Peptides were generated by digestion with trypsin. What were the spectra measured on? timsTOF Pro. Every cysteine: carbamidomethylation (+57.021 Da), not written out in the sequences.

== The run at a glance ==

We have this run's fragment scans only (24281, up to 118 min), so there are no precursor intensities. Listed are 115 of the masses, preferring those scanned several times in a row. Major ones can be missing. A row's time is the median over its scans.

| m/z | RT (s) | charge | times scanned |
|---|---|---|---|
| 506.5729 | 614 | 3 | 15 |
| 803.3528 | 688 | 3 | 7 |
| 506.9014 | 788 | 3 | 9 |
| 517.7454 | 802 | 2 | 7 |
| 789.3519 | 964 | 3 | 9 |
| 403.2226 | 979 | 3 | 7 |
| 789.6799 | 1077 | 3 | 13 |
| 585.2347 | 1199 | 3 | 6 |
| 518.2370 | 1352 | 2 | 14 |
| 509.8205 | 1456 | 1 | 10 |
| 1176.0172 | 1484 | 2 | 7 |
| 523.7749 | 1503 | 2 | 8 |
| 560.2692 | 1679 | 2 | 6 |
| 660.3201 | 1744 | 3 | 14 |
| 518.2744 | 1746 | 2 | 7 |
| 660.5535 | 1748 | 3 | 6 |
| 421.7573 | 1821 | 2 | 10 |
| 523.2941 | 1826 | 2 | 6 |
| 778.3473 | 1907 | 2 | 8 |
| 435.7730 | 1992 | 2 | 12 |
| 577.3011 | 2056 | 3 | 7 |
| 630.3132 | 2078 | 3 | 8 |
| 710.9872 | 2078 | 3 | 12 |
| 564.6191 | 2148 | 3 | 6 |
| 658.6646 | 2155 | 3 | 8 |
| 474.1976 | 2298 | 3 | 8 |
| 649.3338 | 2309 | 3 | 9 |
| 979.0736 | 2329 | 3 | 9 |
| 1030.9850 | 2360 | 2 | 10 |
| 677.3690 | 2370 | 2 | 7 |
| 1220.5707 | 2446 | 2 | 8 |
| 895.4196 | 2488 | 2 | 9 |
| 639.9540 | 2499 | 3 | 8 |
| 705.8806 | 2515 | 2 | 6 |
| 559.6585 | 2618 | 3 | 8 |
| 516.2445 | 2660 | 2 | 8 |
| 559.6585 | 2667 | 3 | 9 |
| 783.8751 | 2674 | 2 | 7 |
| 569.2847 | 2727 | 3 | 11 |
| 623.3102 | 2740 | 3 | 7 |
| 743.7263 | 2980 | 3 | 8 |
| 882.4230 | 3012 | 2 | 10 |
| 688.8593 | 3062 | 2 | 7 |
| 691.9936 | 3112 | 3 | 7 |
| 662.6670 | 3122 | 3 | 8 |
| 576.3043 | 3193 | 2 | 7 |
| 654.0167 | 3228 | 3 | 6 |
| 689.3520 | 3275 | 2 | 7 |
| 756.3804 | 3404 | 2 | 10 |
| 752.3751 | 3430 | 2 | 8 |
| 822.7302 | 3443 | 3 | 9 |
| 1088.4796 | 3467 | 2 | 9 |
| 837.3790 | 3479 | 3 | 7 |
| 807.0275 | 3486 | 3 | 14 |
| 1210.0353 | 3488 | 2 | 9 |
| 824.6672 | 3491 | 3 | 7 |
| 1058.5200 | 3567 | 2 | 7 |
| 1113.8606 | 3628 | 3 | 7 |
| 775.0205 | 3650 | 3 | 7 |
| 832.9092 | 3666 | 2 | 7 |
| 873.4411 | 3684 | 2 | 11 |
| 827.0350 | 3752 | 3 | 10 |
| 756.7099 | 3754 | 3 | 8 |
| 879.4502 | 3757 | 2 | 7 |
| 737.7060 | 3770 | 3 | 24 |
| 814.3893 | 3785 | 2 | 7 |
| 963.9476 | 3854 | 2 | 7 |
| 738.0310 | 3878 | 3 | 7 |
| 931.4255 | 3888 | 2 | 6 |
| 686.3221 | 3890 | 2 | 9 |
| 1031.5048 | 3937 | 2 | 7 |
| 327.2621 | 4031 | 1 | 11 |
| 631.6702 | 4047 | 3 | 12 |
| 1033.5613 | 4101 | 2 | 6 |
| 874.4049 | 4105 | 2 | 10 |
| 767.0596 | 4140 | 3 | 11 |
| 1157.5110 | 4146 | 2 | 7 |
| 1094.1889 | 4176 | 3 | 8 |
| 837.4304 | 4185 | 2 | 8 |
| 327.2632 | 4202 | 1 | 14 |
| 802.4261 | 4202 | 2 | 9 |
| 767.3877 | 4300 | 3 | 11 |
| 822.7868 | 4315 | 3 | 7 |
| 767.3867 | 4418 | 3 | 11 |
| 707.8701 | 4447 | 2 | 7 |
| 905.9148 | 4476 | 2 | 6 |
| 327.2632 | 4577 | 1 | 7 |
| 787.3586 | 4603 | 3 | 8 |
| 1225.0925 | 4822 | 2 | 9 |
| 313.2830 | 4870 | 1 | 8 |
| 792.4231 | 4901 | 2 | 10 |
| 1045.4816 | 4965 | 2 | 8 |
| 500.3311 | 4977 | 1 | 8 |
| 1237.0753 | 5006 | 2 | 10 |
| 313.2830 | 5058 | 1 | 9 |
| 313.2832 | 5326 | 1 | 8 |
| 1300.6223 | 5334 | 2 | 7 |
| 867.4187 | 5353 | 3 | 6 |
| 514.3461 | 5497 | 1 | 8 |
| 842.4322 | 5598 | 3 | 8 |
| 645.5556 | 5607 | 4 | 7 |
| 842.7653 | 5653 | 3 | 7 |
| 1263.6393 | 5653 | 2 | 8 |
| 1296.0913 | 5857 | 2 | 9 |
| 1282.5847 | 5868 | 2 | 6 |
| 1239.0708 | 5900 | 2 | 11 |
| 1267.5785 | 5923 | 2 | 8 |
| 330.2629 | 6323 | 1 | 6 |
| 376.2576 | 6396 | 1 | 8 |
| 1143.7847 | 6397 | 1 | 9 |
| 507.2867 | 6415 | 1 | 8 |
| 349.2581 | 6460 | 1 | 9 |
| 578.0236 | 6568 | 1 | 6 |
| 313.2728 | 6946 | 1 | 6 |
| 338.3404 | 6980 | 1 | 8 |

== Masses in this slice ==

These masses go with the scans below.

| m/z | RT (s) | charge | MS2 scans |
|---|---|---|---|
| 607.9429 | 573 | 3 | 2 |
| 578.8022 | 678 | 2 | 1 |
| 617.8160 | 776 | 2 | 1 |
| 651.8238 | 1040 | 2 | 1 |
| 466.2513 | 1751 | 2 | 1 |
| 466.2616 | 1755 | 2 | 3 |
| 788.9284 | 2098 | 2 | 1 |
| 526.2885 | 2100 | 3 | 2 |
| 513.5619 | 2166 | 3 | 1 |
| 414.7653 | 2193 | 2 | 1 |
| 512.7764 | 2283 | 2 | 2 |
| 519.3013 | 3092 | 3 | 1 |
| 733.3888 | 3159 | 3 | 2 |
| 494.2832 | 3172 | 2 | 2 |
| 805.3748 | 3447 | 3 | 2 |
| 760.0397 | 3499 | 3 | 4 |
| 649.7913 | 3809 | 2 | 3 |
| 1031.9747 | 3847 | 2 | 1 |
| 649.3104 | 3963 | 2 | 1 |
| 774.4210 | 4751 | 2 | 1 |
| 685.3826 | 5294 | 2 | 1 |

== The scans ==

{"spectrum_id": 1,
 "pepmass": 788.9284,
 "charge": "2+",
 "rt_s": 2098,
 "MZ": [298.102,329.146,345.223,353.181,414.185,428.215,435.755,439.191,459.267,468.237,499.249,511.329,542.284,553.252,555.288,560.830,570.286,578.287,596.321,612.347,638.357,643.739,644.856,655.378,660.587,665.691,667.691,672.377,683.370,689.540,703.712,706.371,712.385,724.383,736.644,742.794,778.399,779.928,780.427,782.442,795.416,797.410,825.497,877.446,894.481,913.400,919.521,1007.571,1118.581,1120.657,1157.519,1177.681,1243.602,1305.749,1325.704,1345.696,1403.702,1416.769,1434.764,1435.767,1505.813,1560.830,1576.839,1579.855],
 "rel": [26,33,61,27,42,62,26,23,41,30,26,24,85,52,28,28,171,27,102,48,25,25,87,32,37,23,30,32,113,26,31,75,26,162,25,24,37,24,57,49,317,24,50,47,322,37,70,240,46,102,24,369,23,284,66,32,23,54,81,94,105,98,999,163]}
Annotation: internal AEQ (329.146); y(3) (345.223); internal EQGL (428.215); b(5)-H2O (439.191); y(4) (459.267); b(6)-NH3 (553.252); y(10)++ (560.830); b(6) (570.286); y(5) (596.321); y(12)-NH3++ (644.856); a(7) (655.378); b(7) (683.370); y(6) (724.383); y(7)-NH3 (778.399); precursor-H2O++ (779.928); precursor-NH3++ (780.427); b(8) (782.442); y(7) (795.416); y(8) (894.481); y(9) (1007.571); b(11) (1118.581); y(10) (1120.657); y(11) (1177.681); y(12) (1305.749); b(13) (1345.696); y(13)-H2O (1416.769); y(13) (1434.764); y(13) isotope (1435.767); y(14) (1505.813)
First choice: AAEQGLIVAQHNLGR, probability 99%

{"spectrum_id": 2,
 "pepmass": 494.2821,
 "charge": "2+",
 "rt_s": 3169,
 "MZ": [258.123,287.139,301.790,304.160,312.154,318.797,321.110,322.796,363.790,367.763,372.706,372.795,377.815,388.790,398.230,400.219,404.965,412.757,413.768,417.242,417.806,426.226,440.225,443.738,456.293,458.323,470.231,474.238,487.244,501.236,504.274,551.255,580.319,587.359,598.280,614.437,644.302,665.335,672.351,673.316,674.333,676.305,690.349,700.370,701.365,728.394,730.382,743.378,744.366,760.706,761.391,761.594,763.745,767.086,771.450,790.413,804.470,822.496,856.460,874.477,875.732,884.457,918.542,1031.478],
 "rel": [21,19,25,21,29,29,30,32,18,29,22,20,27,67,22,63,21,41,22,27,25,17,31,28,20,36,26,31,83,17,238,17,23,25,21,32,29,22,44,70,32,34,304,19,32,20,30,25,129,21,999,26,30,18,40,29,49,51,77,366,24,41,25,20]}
Annotation: internal AW (258.123); y(2) (304.160); y(3)-NH3 (400.219); y(3) (417.242); y(4)-NH3 (487.244); y(4) (504.274); y(5)-H2O (672.351); y(5)-NH3 (673.316); y(5) (690.349); y(6)-H2O (743.378); y(6)-NH3 (744.366); y(6) (761.391); y(7)-H2O (856.460); y(7) (874.477)
First choice: IIAWSLER, probability 99%

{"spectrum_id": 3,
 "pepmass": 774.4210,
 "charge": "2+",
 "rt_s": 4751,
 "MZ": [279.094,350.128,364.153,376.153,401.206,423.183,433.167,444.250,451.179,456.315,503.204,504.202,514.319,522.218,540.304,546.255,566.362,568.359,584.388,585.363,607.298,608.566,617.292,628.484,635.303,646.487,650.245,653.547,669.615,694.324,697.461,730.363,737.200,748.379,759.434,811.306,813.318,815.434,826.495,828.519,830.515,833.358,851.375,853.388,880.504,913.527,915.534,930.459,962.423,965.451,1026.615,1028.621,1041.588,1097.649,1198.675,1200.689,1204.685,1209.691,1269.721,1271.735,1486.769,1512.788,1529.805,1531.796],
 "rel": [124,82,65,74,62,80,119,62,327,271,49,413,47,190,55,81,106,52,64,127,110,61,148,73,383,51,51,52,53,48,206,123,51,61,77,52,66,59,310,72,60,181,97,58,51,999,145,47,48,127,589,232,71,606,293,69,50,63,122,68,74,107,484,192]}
Annotation: b(2) (279.094); b(3) (350.128); a(4) (423.183); b(4)-H2O (433.167); b(4) (451.179); y(4) (456.315); b(5)-H2O (504.202); b(5) (522.218); b(6)-H2O (617.292); b(6) (635.303); y(6) (697.461); y(7) (826.495); b(8)-H2O (833.358); b(8) (851.375); y(8) (913.527); y(9) (1026.615); y(10) (1097.649); y(11) (1198.675); y(12) (1269.721)
First choice: DYATAISELQPLVK, probability 99%

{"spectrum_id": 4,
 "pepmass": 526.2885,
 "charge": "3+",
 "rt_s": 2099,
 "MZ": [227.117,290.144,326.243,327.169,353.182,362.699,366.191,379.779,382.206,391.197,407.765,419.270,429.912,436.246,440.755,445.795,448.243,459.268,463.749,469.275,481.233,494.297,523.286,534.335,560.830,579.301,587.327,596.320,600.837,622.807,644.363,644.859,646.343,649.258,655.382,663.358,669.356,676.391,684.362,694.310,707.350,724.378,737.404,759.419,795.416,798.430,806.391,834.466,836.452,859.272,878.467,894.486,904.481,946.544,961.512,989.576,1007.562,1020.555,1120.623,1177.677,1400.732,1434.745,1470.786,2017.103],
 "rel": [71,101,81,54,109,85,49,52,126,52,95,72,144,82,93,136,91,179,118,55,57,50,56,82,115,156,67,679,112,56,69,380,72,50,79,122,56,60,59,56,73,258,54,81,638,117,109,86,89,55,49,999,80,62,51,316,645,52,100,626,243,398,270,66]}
The same neutral mass as scan 1, at another charge and at about the same time. The peaks in common include scan 1's y(4), y(5), y(6), y(7), y(8), y(9), y(10)++ and y(11).
Annotation: internal LIV (326.243); y(6)++ (362.699); y(4) (459.268); y(10)++ (560.830); y(5)-NH3 (579.301); y(5) (596.320); y(12)-NH3++ (644.859); y(6)-NH3 (707.350); y(6) (724.378); y(7) (795.416); b(9)-NH3 (836.452); y(8) (894.486); y(9) (1007.562); y(11) (1177.677)
First choice: AAEQGLIVAQHNLGR, probability 99%

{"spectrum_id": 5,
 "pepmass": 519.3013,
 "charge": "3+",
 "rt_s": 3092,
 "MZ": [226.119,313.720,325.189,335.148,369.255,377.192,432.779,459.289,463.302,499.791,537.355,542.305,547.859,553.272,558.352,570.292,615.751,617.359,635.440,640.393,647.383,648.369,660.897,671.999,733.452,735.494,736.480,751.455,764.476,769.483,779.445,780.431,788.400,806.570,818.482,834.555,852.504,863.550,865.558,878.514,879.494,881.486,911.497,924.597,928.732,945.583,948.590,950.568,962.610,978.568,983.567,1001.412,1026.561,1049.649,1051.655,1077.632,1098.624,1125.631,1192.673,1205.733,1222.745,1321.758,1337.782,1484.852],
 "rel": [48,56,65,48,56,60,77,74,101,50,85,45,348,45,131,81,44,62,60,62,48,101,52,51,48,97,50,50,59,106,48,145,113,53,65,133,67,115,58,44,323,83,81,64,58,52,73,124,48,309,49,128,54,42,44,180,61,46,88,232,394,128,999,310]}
Annotation: y(4) (459.289); y(10)++ (547.859); y(5) (558.352); b(12)++ (648.369); y(12)-NH3++ (660.897); y(7)-NH3 (751.455); b(7) (788.400); y(8) (924.597); y(11)-NH3 (1205.733); y(11) (1222.745); y(12) (1337.782); y(13) (1484.852)
First choice: AFDQGLRPIVVVNK, probability 99%

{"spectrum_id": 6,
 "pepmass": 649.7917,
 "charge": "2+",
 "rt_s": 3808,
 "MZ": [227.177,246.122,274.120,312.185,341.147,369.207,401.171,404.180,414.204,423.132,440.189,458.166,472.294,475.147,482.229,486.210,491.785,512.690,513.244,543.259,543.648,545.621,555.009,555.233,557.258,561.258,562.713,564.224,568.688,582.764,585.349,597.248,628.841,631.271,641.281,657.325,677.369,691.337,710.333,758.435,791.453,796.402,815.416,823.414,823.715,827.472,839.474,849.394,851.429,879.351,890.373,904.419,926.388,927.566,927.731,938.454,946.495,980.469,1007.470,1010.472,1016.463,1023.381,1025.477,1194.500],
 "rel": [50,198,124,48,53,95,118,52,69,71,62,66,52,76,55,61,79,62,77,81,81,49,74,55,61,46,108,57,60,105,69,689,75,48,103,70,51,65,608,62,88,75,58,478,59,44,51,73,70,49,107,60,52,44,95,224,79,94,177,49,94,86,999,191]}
Annotation: internal LL (227.177); a(2) (246.122); b(2) (274.120); b(4)-H2O (458.166); y(4) (482.229); y(9)++ (513.244); y(5) (597.248); precursor-NH3++ (641.281); y(6) (710.333); y(7) (823.414); y(8) (938.454); y(9)-H2O (1007.470); y(9) (1025.477)
First choice: SWSDLLN(deam)GDYK, probability 98%

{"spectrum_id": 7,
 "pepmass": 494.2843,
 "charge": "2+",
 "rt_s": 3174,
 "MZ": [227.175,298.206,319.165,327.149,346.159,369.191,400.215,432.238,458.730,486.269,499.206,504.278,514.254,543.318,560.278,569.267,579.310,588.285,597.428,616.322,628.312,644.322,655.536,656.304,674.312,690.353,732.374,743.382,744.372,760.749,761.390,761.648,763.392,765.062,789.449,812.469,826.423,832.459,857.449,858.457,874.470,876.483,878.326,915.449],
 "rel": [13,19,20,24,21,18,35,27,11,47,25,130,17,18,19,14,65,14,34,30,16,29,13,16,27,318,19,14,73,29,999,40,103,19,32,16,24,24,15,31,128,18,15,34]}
Same precursor as scan 2 and at about the same time. Shared peaks include scan 2's y(4), y(5), y(6) and y(7).
Annotation: b(2) (227.175); b(3) (298.206); y(3)-NH3 (400.215); y(4)-H2O (486.269); y(4) (504.278); y(5) (690.353); y(6)-H2O (743.382); y(6)-NH3 (744.372); y(6) (761.390); y(7)-NH3 (857.449); y(7) (874.470)
First choice: IIAWSLER, probability 99%

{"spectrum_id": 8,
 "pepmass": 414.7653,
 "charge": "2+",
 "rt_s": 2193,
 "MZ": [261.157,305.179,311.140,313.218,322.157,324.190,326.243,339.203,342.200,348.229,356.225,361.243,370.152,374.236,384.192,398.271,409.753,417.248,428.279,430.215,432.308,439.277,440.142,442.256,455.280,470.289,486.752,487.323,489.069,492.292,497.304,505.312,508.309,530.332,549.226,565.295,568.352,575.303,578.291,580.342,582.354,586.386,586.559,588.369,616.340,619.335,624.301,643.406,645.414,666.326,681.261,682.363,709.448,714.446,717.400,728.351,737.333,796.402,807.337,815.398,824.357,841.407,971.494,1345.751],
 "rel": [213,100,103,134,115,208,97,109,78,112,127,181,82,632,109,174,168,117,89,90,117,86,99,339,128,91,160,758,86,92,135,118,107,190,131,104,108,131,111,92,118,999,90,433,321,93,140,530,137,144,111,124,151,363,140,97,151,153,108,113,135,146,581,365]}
Annotation: y(2) (261.157); b(3)-H2O (324.190); internal LVI (326.243); b(3) (342.200); y(3)-H2O (356.225); y(3) (374.236); b(4) (455.280); y(4)-NH3 (470.289); y(4) (487.323); y(5) (586.386)
First choice: ELVILNK, probability 55%

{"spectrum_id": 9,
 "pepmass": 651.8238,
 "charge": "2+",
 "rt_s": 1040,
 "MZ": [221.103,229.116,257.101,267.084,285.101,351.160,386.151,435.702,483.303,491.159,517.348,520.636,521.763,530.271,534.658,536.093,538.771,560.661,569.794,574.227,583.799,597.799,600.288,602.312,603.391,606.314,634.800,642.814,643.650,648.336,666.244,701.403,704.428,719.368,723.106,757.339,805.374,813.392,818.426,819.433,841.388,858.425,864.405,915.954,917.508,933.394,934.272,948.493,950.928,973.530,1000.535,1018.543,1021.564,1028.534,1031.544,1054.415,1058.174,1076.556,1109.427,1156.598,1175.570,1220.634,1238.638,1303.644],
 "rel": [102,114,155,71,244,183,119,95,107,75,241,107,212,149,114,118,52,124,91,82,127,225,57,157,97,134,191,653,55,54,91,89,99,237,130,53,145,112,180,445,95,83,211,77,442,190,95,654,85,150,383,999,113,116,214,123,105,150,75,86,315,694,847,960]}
Annotation: b(2)-CH4SO (221.103); b(2) (285.101); b(3) (386.151); y(10)-NH3++ (569.794); precursor-H2O++ (642.814); y(6) (719.368); a(7) (813.392); y(7) (818.426); b(7) (841.388); y(8) (917.508); y(9)-H2O (1000.535); y(9) (1018.543)
First choice: M(ox)HTVVEQVTSR, probability 99%

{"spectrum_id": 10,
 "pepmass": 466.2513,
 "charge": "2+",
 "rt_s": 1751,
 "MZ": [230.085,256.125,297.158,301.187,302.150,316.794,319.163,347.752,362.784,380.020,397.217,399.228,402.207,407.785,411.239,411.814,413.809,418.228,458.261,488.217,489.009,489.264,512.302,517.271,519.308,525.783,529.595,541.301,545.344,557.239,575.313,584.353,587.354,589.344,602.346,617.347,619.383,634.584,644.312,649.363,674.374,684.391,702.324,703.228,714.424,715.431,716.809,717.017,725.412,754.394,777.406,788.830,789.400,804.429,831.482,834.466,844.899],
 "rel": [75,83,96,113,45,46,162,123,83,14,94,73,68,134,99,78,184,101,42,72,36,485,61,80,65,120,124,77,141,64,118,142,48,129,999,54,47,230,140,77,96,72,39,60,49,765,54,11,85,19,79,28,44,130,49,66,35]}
Annotation: y(3) (319.163); y(4) (418.228); y(5) (489.264); y(6) (602.346); y(7) (715.431)
First choice: SEILAVDGK, probability 99%

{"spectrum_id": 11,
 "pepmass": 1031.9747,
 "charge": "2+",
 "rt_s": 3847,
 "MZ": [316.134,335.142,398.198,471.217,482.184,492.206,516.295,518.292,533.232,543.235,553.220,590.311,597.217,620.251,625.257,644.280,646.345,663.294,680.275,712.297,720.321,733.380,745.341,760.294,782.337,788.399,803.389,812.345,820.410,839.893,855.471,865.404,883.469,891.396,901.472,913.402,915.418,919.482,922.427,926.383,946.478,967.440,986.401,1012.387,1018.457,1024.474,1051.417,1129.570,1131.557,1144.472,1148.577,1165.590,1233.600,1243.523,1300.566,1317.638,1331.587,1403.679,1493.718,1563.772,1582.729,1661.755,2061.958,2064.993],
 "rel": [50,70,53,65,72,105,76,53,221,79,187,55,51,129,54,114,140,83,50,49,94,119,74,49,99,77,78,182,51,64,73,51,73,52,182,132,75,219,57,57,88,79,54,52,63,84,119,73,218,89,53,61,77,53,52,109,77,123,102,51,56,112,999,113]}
Annotation: nothing assigned
First choice: none found

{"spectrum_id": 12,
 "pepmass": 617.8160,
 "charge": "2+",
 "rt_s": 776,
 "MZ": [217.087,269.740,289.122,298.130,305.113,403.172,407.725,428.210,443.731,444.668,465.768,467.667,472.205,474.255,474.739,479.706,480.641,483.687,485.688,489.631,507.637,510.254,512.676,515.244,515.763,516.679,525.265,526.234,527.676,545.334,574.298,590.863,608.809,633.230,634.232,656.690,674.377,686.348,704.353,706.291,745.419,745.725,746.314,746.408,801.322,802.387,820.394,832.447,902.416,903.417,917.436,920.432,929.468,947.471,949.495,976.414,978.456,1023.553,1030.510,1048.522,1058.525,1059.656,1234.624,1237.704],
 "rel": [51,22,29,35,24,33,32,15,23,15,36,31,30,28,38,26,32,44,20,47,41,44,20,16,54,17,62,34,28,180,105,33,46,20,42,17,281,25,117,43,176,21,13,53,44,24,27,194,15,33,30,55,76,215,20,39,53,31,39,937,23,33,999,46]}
Annotation: y(7)-H2O++ (407.725); b(5)-H2O (472.205); y(9)-H2O++ (515.763); y(4) (545.334); y(10)++ (574.298); precursor-H2O++ (608.809); y(5) (674.377); y(6) (745.419); y(7) (832.447); y(8)-H2O (929.468); y(8) (947.471); y(9)-H2O (1030.510); y(9) (1048.522); precursor (1234.624)
First choice: SVTDSAEIERK, probability 99%

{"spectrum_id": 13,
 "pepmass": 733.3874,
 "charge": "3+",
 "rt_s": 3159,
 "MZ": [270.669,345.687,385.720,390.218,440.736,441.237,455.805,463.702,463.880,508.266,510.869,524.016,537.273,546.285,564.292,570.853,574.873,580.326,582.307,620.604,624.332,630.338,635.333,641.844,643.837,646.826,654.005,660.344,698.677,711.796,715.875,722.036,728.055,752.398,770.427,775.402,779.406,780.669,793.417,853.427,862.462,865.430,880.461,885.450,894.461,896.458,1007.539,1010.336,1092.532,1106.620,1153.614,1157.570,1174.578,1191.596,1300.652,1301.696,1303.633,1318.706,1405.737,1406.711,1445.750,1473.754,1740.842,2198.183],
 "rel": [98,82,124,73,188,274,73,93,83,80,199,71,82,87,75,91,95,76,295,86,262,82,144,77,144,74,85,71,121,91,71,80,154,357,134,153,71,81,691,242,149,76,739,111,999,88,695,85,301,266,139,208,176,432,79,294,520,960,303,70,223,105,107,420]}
Annotation: b(8)++ (440.736); b(12)-H2O++ (643.837); b(7) (752.398); y(7)-H2O (775.402); y(14)-NH3++ (779.406); y(7) (793.417); b(8)-H2O (862.462); b(8) (880.461); y(8) (894.461); y(9) (1007.539); b(10) (1092.532); y(10) (1106.620); b(11)-NH3 (1174.578); b(11) (1191.596); y(12)-NH3 (1301.696); y(12) (1318.706); b(13) (1405.737); b(14)-NH3 (1445.750)
First choice: TPRAPTQQPDVLTGQNFSLK, probability 90%

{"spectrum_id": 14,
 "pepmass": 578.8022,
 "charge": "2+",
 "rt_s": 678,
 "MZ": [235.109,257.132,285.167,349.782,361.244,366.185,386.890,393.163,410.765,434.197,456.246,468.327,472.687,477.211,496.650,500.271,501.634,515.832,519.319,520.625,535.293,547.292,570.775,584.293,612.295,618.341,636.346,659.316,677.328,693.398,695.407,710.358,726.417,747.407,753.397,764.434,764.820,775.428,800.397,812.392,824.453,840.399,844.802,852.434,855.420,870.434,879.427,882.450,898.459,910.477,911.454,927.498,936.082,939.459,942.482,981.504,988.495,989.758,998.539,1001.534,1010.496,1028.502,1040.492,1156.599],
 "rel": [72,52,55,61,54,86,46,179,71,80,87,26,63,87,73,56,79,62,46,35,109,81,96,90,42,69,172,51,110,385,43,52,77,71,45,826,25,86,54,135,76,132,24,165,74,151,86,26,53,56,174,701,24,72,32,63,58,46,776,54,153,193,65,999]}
Annotation: internal AGR (285.167); y(10)++ (535.293); b(7)-H2O (659.316); b(7) (677.328); y(6) (693.398); y(7)-NH3 (747.407); y(7) (764.434); a(8) (812.392); b(8) (840.399); y(8)-NH3 (910.477); y(8) (927.498); b(9) (939.459); y(9)-NH3 (981.504); y(9) (998.539); b(10) (1010.496); precursor (1156.599)
First choice: SAAYAGRYVAK, probability 99%

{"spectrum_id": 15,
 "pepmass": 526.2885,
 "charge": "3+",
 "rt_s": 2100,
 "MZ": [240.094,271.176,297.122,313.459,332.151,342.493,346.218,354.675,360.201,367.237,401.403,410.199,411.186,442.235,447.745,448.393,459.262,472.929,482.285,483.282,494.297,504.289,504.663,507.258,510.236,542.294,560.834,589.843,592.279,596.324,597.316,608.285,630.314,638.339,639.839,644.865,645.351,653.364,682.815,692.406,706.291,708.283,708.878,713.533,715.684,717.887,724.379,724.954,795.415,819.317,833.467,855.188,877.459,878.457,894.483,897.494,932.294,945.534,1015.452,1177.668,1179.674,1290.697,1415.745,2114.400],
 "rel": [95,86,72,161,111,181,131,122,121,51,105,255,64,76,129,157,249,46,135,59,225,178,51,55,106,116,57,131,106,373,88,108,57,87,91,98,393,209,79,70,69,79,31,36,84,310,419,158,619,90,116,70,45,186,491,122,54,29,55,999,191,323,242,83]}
The same precursor as scan 4 and at about the same time. Shared peaks include that scan's y(4), y(5), y(6), y(7), y(8), y(10)++ and y(11).
Annotation: y(4)-NH3 (442.235); y(8)++ (447.745); y(4) (459.262); y(9)++ (504.289); y(10)++ (560.834); y(5) (596.324); y(12)++ (653.364); y(13)-H2O++ (708.878); y(13)++ (717.887); y(6) (724.379); y(7) (795.415); y(8)-NH3 (877.459); y(8) (894.483); y(11) (1177.668)
First choice: AAEQGLIVAQHNLGR, probability 99%

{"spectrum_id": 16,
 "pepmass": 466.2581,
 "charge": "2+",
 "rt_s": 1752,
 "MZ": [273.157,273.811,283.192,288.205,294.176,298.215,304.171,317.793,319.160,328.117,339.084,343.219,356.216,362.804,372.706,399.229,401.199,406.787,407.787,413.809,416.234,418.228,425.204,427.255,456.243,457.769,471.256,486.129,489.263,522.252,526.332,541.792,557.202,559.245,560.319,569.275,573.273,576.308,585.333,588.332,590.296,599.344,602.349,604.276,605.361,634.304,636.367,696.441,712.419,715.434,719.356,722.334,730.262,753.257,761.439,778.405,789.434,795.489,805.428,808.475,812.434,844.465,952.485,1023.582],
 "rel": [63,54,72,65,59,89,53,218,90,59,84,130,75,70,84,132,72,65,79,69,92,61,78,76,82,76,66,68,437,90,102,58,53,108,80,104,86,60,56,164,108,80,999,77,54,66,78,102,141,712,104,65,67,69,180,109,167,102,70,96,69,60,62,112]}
The same precursor as scan 10 and at about the same time. Recurring here: scan 10's y(3), y(4), y(5), y(6) and y(7).
Annotation: y(3) (319.160); internal EIL (356.216); y(4)-NH3 (401.199); y(4) (418.228); internal EILA (427.255); y(5)-H2O (471.256); y(5) (489.263); y(6) (602.349); y(7) (715.434); y(8) (844.465)
First choice: SEILAVDGK, probability 99%

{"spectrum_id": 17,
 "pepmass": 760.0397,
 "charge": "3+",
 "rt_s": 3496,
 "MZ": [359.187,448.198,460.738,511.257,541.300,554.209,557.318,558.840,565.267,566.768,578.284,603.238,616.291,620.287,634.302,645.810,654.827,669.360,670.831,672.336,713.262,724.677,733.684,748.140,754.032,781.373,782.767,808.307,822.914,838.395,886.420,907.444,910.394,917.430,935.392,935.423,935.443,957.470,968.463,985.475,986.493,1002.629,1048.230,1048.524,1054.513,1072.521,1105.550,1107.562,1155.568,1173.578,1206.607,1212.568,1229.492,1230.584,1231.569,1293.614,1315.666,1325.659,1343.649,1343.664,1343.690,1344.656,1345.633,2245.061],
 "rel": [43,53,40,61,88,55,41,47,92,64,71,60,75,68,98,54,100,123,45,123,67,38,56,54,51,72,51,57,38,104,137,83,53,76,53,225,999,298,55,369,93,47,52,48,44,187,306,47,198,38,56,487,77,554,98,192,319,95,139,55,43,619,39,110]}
Annotation: y(4) (448.198); b(5) (541.300); b(11)-H2O++ (578.284); y(6)-H2O (616.291); y(6) (634.302); b(6) (669.360); b(13)++ (672.336); precursor-H2O+++ (754.032); y(7) (781.373); b(16)++ (822.914); y(8) (838.395); b(8) (886.420); b(18)-NH3++ (907.444); y(9)-H2O (917.430); y(9) (935.443); y(19)++ (968.463); b(9) (985.475); y(10) (1048.524); b(10)-H2O (1054.513); b(10) (1072.521); y(11) (1105.550); b(11)-H2O (1155.568); b(11) (1173.578); y(12) (1206.607); b(12)-H2O (1212.568); b(12) (1230.584); y(13) (1293.614); a(13) (1315.666); b(13)-H2O (1325.659); b(13) (1343.664)
First choice: ERGVVQCGVSTGLPGFSVADDK, probability 99%

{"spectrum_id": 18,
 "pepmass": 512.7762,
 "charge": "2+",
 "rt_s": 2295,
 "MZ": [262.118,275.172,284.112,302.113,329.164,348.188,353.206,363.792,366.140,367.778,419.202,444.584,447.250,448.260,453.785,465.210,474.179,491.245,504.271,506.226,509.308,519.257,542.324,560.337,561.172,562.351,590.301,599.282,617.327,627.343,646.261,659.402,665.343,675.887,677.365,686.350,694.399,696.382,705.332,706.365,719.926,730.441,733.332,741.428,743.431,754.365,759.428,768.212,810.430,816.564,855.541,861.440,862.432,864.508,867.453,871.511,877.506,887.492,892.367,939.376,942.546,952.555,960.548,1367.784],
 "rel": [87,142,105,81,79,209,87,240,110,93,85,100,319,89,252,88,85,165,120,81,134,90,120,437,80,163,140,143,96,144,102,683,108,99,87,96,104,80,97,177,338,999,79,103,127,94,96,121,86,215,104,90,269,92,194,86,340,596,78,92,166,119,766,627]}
Annotation: y(4) (348.188); b(3) (366.140); y(5) (447.250); b(4) (465.210); y(6)-H2O (542.324); y(6) (560.337); y(7) (659.402); b(6) (677.365); y(8) (730.441); y(9) (877.506)
First choice: M(ox)FAVIVSGGK, probability 99%

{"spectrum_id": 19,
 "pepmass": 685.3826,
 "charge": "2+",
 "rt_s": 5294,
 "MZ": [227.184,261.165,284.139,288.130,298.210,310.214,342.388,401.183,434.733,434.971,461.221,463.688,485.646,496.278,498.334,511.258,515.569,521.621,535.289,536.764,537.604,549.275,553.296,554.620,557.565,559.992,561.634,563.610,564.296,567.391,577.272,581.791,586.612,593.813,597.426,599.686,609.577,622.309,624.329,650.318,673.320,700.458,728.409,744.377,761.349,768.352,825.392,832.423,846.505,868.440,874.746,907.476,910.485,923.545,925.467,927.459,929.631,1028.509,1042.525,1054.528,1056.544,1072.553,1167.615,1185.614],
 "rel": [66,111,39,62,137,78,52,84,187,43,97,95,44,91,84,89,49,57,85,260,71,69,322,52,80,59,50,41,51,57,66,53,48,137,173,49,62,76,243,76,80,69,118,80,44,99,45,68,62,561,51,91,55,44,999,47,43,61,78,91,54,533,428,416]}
Annotation: b(3) (298.210); y(8)++ (434.733); y(4) (496.278); y(5)-H2O (535.289); y(10)++ (536.764); y(5) (553.296); y(6) (624.329); b(7)-H2O (728.409); y(8) (868.440); y(9)-H2O (907.476); y(9) (925.467); y(10)-H2O (1054.528); y(10) (1072.553); y(11)-H2O (1167.615); y(11) (1185.614)
First choice: ALLFGPFAGFTTK, probability 99%

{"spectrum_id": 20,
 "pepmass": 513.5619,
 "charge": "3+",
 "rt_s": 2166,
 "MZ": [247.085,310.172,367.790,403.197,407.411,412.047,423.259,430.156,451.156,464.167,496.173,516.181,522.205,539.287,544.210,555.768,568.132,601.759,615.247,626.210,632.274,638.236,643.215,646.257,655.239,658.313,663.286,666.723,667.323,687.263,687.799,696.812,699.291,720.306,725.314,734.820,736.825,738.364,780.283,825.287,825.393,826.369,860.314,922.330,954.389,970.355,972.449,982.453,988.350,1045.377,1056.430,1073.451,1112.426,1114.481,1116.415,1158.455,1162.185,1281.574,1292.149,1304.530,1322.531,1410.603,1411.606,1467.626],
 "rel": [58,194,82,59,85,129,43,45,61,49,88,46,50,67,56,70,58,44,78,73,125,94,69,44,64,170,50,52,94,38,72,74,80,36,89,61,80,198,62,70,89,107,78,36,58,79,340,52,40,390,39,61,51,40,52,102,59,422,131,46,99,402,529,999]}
Annotation: y(2) (310.172); y(3) (423.259); b(5) (430.156); b(12)++ (615.247); y(11)-H2O++ (632.274); y(5) (667.323); y(12)-H2O++ (696.812); y(13)-H2O++ (725.314); y(6) (738.364); y(7) (825.393); y(8) (972.449); b(11) (1116.415); y(11) (1281.574); y(12) (1410.603); y(12) isotope (1411.606); y(13) (1467.626)
First choice: AGEGDHFSAEDIYK, probability 99%

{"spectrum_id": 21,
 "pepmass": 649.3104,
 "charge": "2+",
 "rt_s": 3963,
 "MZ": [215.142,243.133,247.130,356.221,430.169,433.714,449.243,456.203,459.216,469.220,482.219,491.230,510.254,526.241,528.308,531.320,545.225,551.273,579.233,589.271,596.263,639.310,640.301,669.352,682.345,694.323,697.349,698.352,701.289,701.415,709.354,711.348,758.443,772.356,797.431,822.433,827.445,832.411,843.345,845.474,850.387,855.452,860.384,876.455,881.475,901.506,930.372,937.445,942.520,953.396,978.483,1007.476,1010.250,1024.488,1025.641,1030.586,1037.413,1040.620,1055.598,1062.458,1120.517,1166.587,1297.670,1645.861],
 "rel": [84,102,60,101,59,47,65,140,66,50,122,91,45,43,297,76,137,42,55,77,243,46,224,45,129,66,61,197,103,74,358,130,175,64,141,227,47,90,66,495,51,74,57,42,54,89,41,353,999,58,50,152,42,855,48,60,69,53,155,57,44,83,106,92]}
Compared with scan 6, the neutral mass is about 0.96 Da lighter. The peaks in common include that scan's y(4). Shifted by that mass: that scan's y(6) to 709.354, y(7) to 822.433.
Annotation: y(4) (482.219); y(5)-NH3 (579.233); b(5) (589.271); y(5) (596.263); precursor-H2O++ (640.301); y(6) (709.354); y(7) (822.433); y(8) (937.445); y(9)-NH3 (1007.476); y(9) (1024.488)
First choice: SWSDLLNGDYK, probability 99%

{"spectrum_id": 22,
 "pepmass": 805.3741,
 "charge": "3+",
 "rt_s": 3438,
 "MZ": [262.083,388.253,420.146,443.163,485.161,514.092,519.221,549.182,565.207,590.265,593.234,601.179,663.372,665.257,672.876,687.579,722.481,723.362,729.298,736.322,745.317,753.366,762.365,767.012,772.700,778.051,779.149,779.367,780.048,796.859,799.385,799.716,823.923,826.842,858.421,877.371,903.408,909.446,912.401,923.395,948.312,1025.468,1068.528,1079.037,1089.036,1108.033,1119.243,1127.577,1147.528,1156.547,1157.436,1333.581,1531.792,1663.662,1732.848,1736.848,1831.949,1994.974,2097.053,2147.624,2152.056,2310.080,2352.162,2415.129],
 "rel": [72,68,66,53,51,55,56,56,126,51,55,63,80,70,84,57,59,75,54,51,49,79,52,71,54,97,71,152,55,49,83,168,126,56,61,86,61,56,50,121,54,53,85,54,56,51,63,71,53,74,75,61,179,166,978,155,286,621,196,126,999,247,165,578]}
Annotation: b(2) (262.083); y(4) (388.253); b(4) (420.146); b(5)-H2O (565.207); y(7) (663.372); b(6)-NH3 (665.257); b(13)-H2O++ (736.322); b(13)++ (745.317); precursor-H2O+++ (799.385); precursor-NH3+++ (799.716); b(14)++ (826.842); y(16)-NH3++ (858.421); y(20)-NH3++ (1068.528); y(14) (1531.792); y(16) (1732.848); y(17) (1831.949); y(18) (1994.974)
First choice: NM(ox)GTYVSNTYEGRYVAGFVAAK, probability 90%

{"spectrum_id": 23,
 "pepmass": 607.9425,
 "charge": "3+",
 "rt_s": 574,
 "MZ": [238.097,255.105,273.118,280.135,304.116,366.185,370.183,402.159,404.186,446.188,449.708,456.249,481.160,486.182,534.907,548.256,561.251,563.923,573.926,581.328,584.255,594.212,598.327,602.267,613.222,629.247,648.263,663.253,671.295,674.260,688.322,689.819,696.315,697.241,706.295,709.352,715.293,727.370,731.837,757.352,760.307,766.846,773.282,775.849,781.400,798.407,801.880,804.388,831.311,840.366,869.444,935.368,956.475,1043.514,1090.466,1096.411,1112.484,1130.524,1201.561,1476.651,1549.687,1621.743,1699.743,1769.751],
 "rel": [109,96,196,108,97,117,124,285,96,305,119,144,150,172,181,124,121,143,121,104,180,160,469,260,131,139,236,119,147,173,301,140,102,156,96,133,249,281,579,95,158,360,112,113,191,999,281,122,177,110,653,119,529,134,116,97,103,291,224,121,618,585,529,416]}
Annotation: b(3)-H2O (255.105); b(3) (273.118); y(4) (456.249); y(6) (598.327); precursor-NH3+++ (602.267); y(15)++ (688.322); y(7)-H2O (709.352); y(7) (727.370); y(16)++ (731.837); y(17)-NH3++ (766.846); y(8) (798.407); y(9) (869.444); b(11)-H2O (935.368); y(10) (956.475); y(11) (1043.514); y(17) (1549.687)
First choice: NSASSSSASSSAAEAAHTAK, probability 99%

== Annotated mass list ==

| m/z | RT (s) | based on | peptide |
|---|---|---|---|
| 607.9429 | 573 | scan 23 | NSASSSSASSSAAEAAHTAK |
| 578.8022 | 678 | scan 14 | SAAYAGRYVAK |
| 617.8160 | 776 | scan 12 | SVTDSAEIERK |
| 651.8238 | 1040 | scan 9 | M(ox)HTVVEQVTSR |
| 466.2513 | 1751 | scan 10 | SEILAVDGK |
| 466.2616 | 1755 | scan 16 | SEILAVDGK |
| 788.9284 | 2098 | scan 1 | AAEQGLIVAQHNLGR |
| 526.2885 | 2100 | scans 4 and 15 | AAEQGLIVAQHNLGR |
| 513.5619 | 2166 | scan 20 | AGEGDHFSAEDIYK |
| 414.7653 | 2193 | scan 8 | ELVILNK (uncertain) |
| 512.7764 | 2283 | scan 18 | M(ox)FAVIVSGGK |
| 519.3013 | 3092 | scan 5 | AFDQGLRPIVVVNK |
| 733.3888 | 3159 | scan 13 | TPRAPTQQPDVLTGQNFSLK |
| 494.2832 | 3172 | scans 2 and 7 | IIAWSLER |
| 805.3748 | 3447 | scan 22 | NM(ox)GTYVSNTYEGRYVAGFVAAK |
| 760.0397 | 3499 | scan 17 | ERGVVQCGVSTGLPGFSVADDK |
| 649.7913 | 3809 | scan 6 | SWSDLLN(deam)GDYK |
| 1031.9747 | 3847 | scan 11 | unlabelled |
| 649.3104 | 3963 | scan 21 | SWSDLLNGDYK |
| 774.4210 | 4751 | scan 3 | DYATAISELQPLVK |
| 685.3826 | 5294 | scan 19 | ALLFGPFAGFTTK |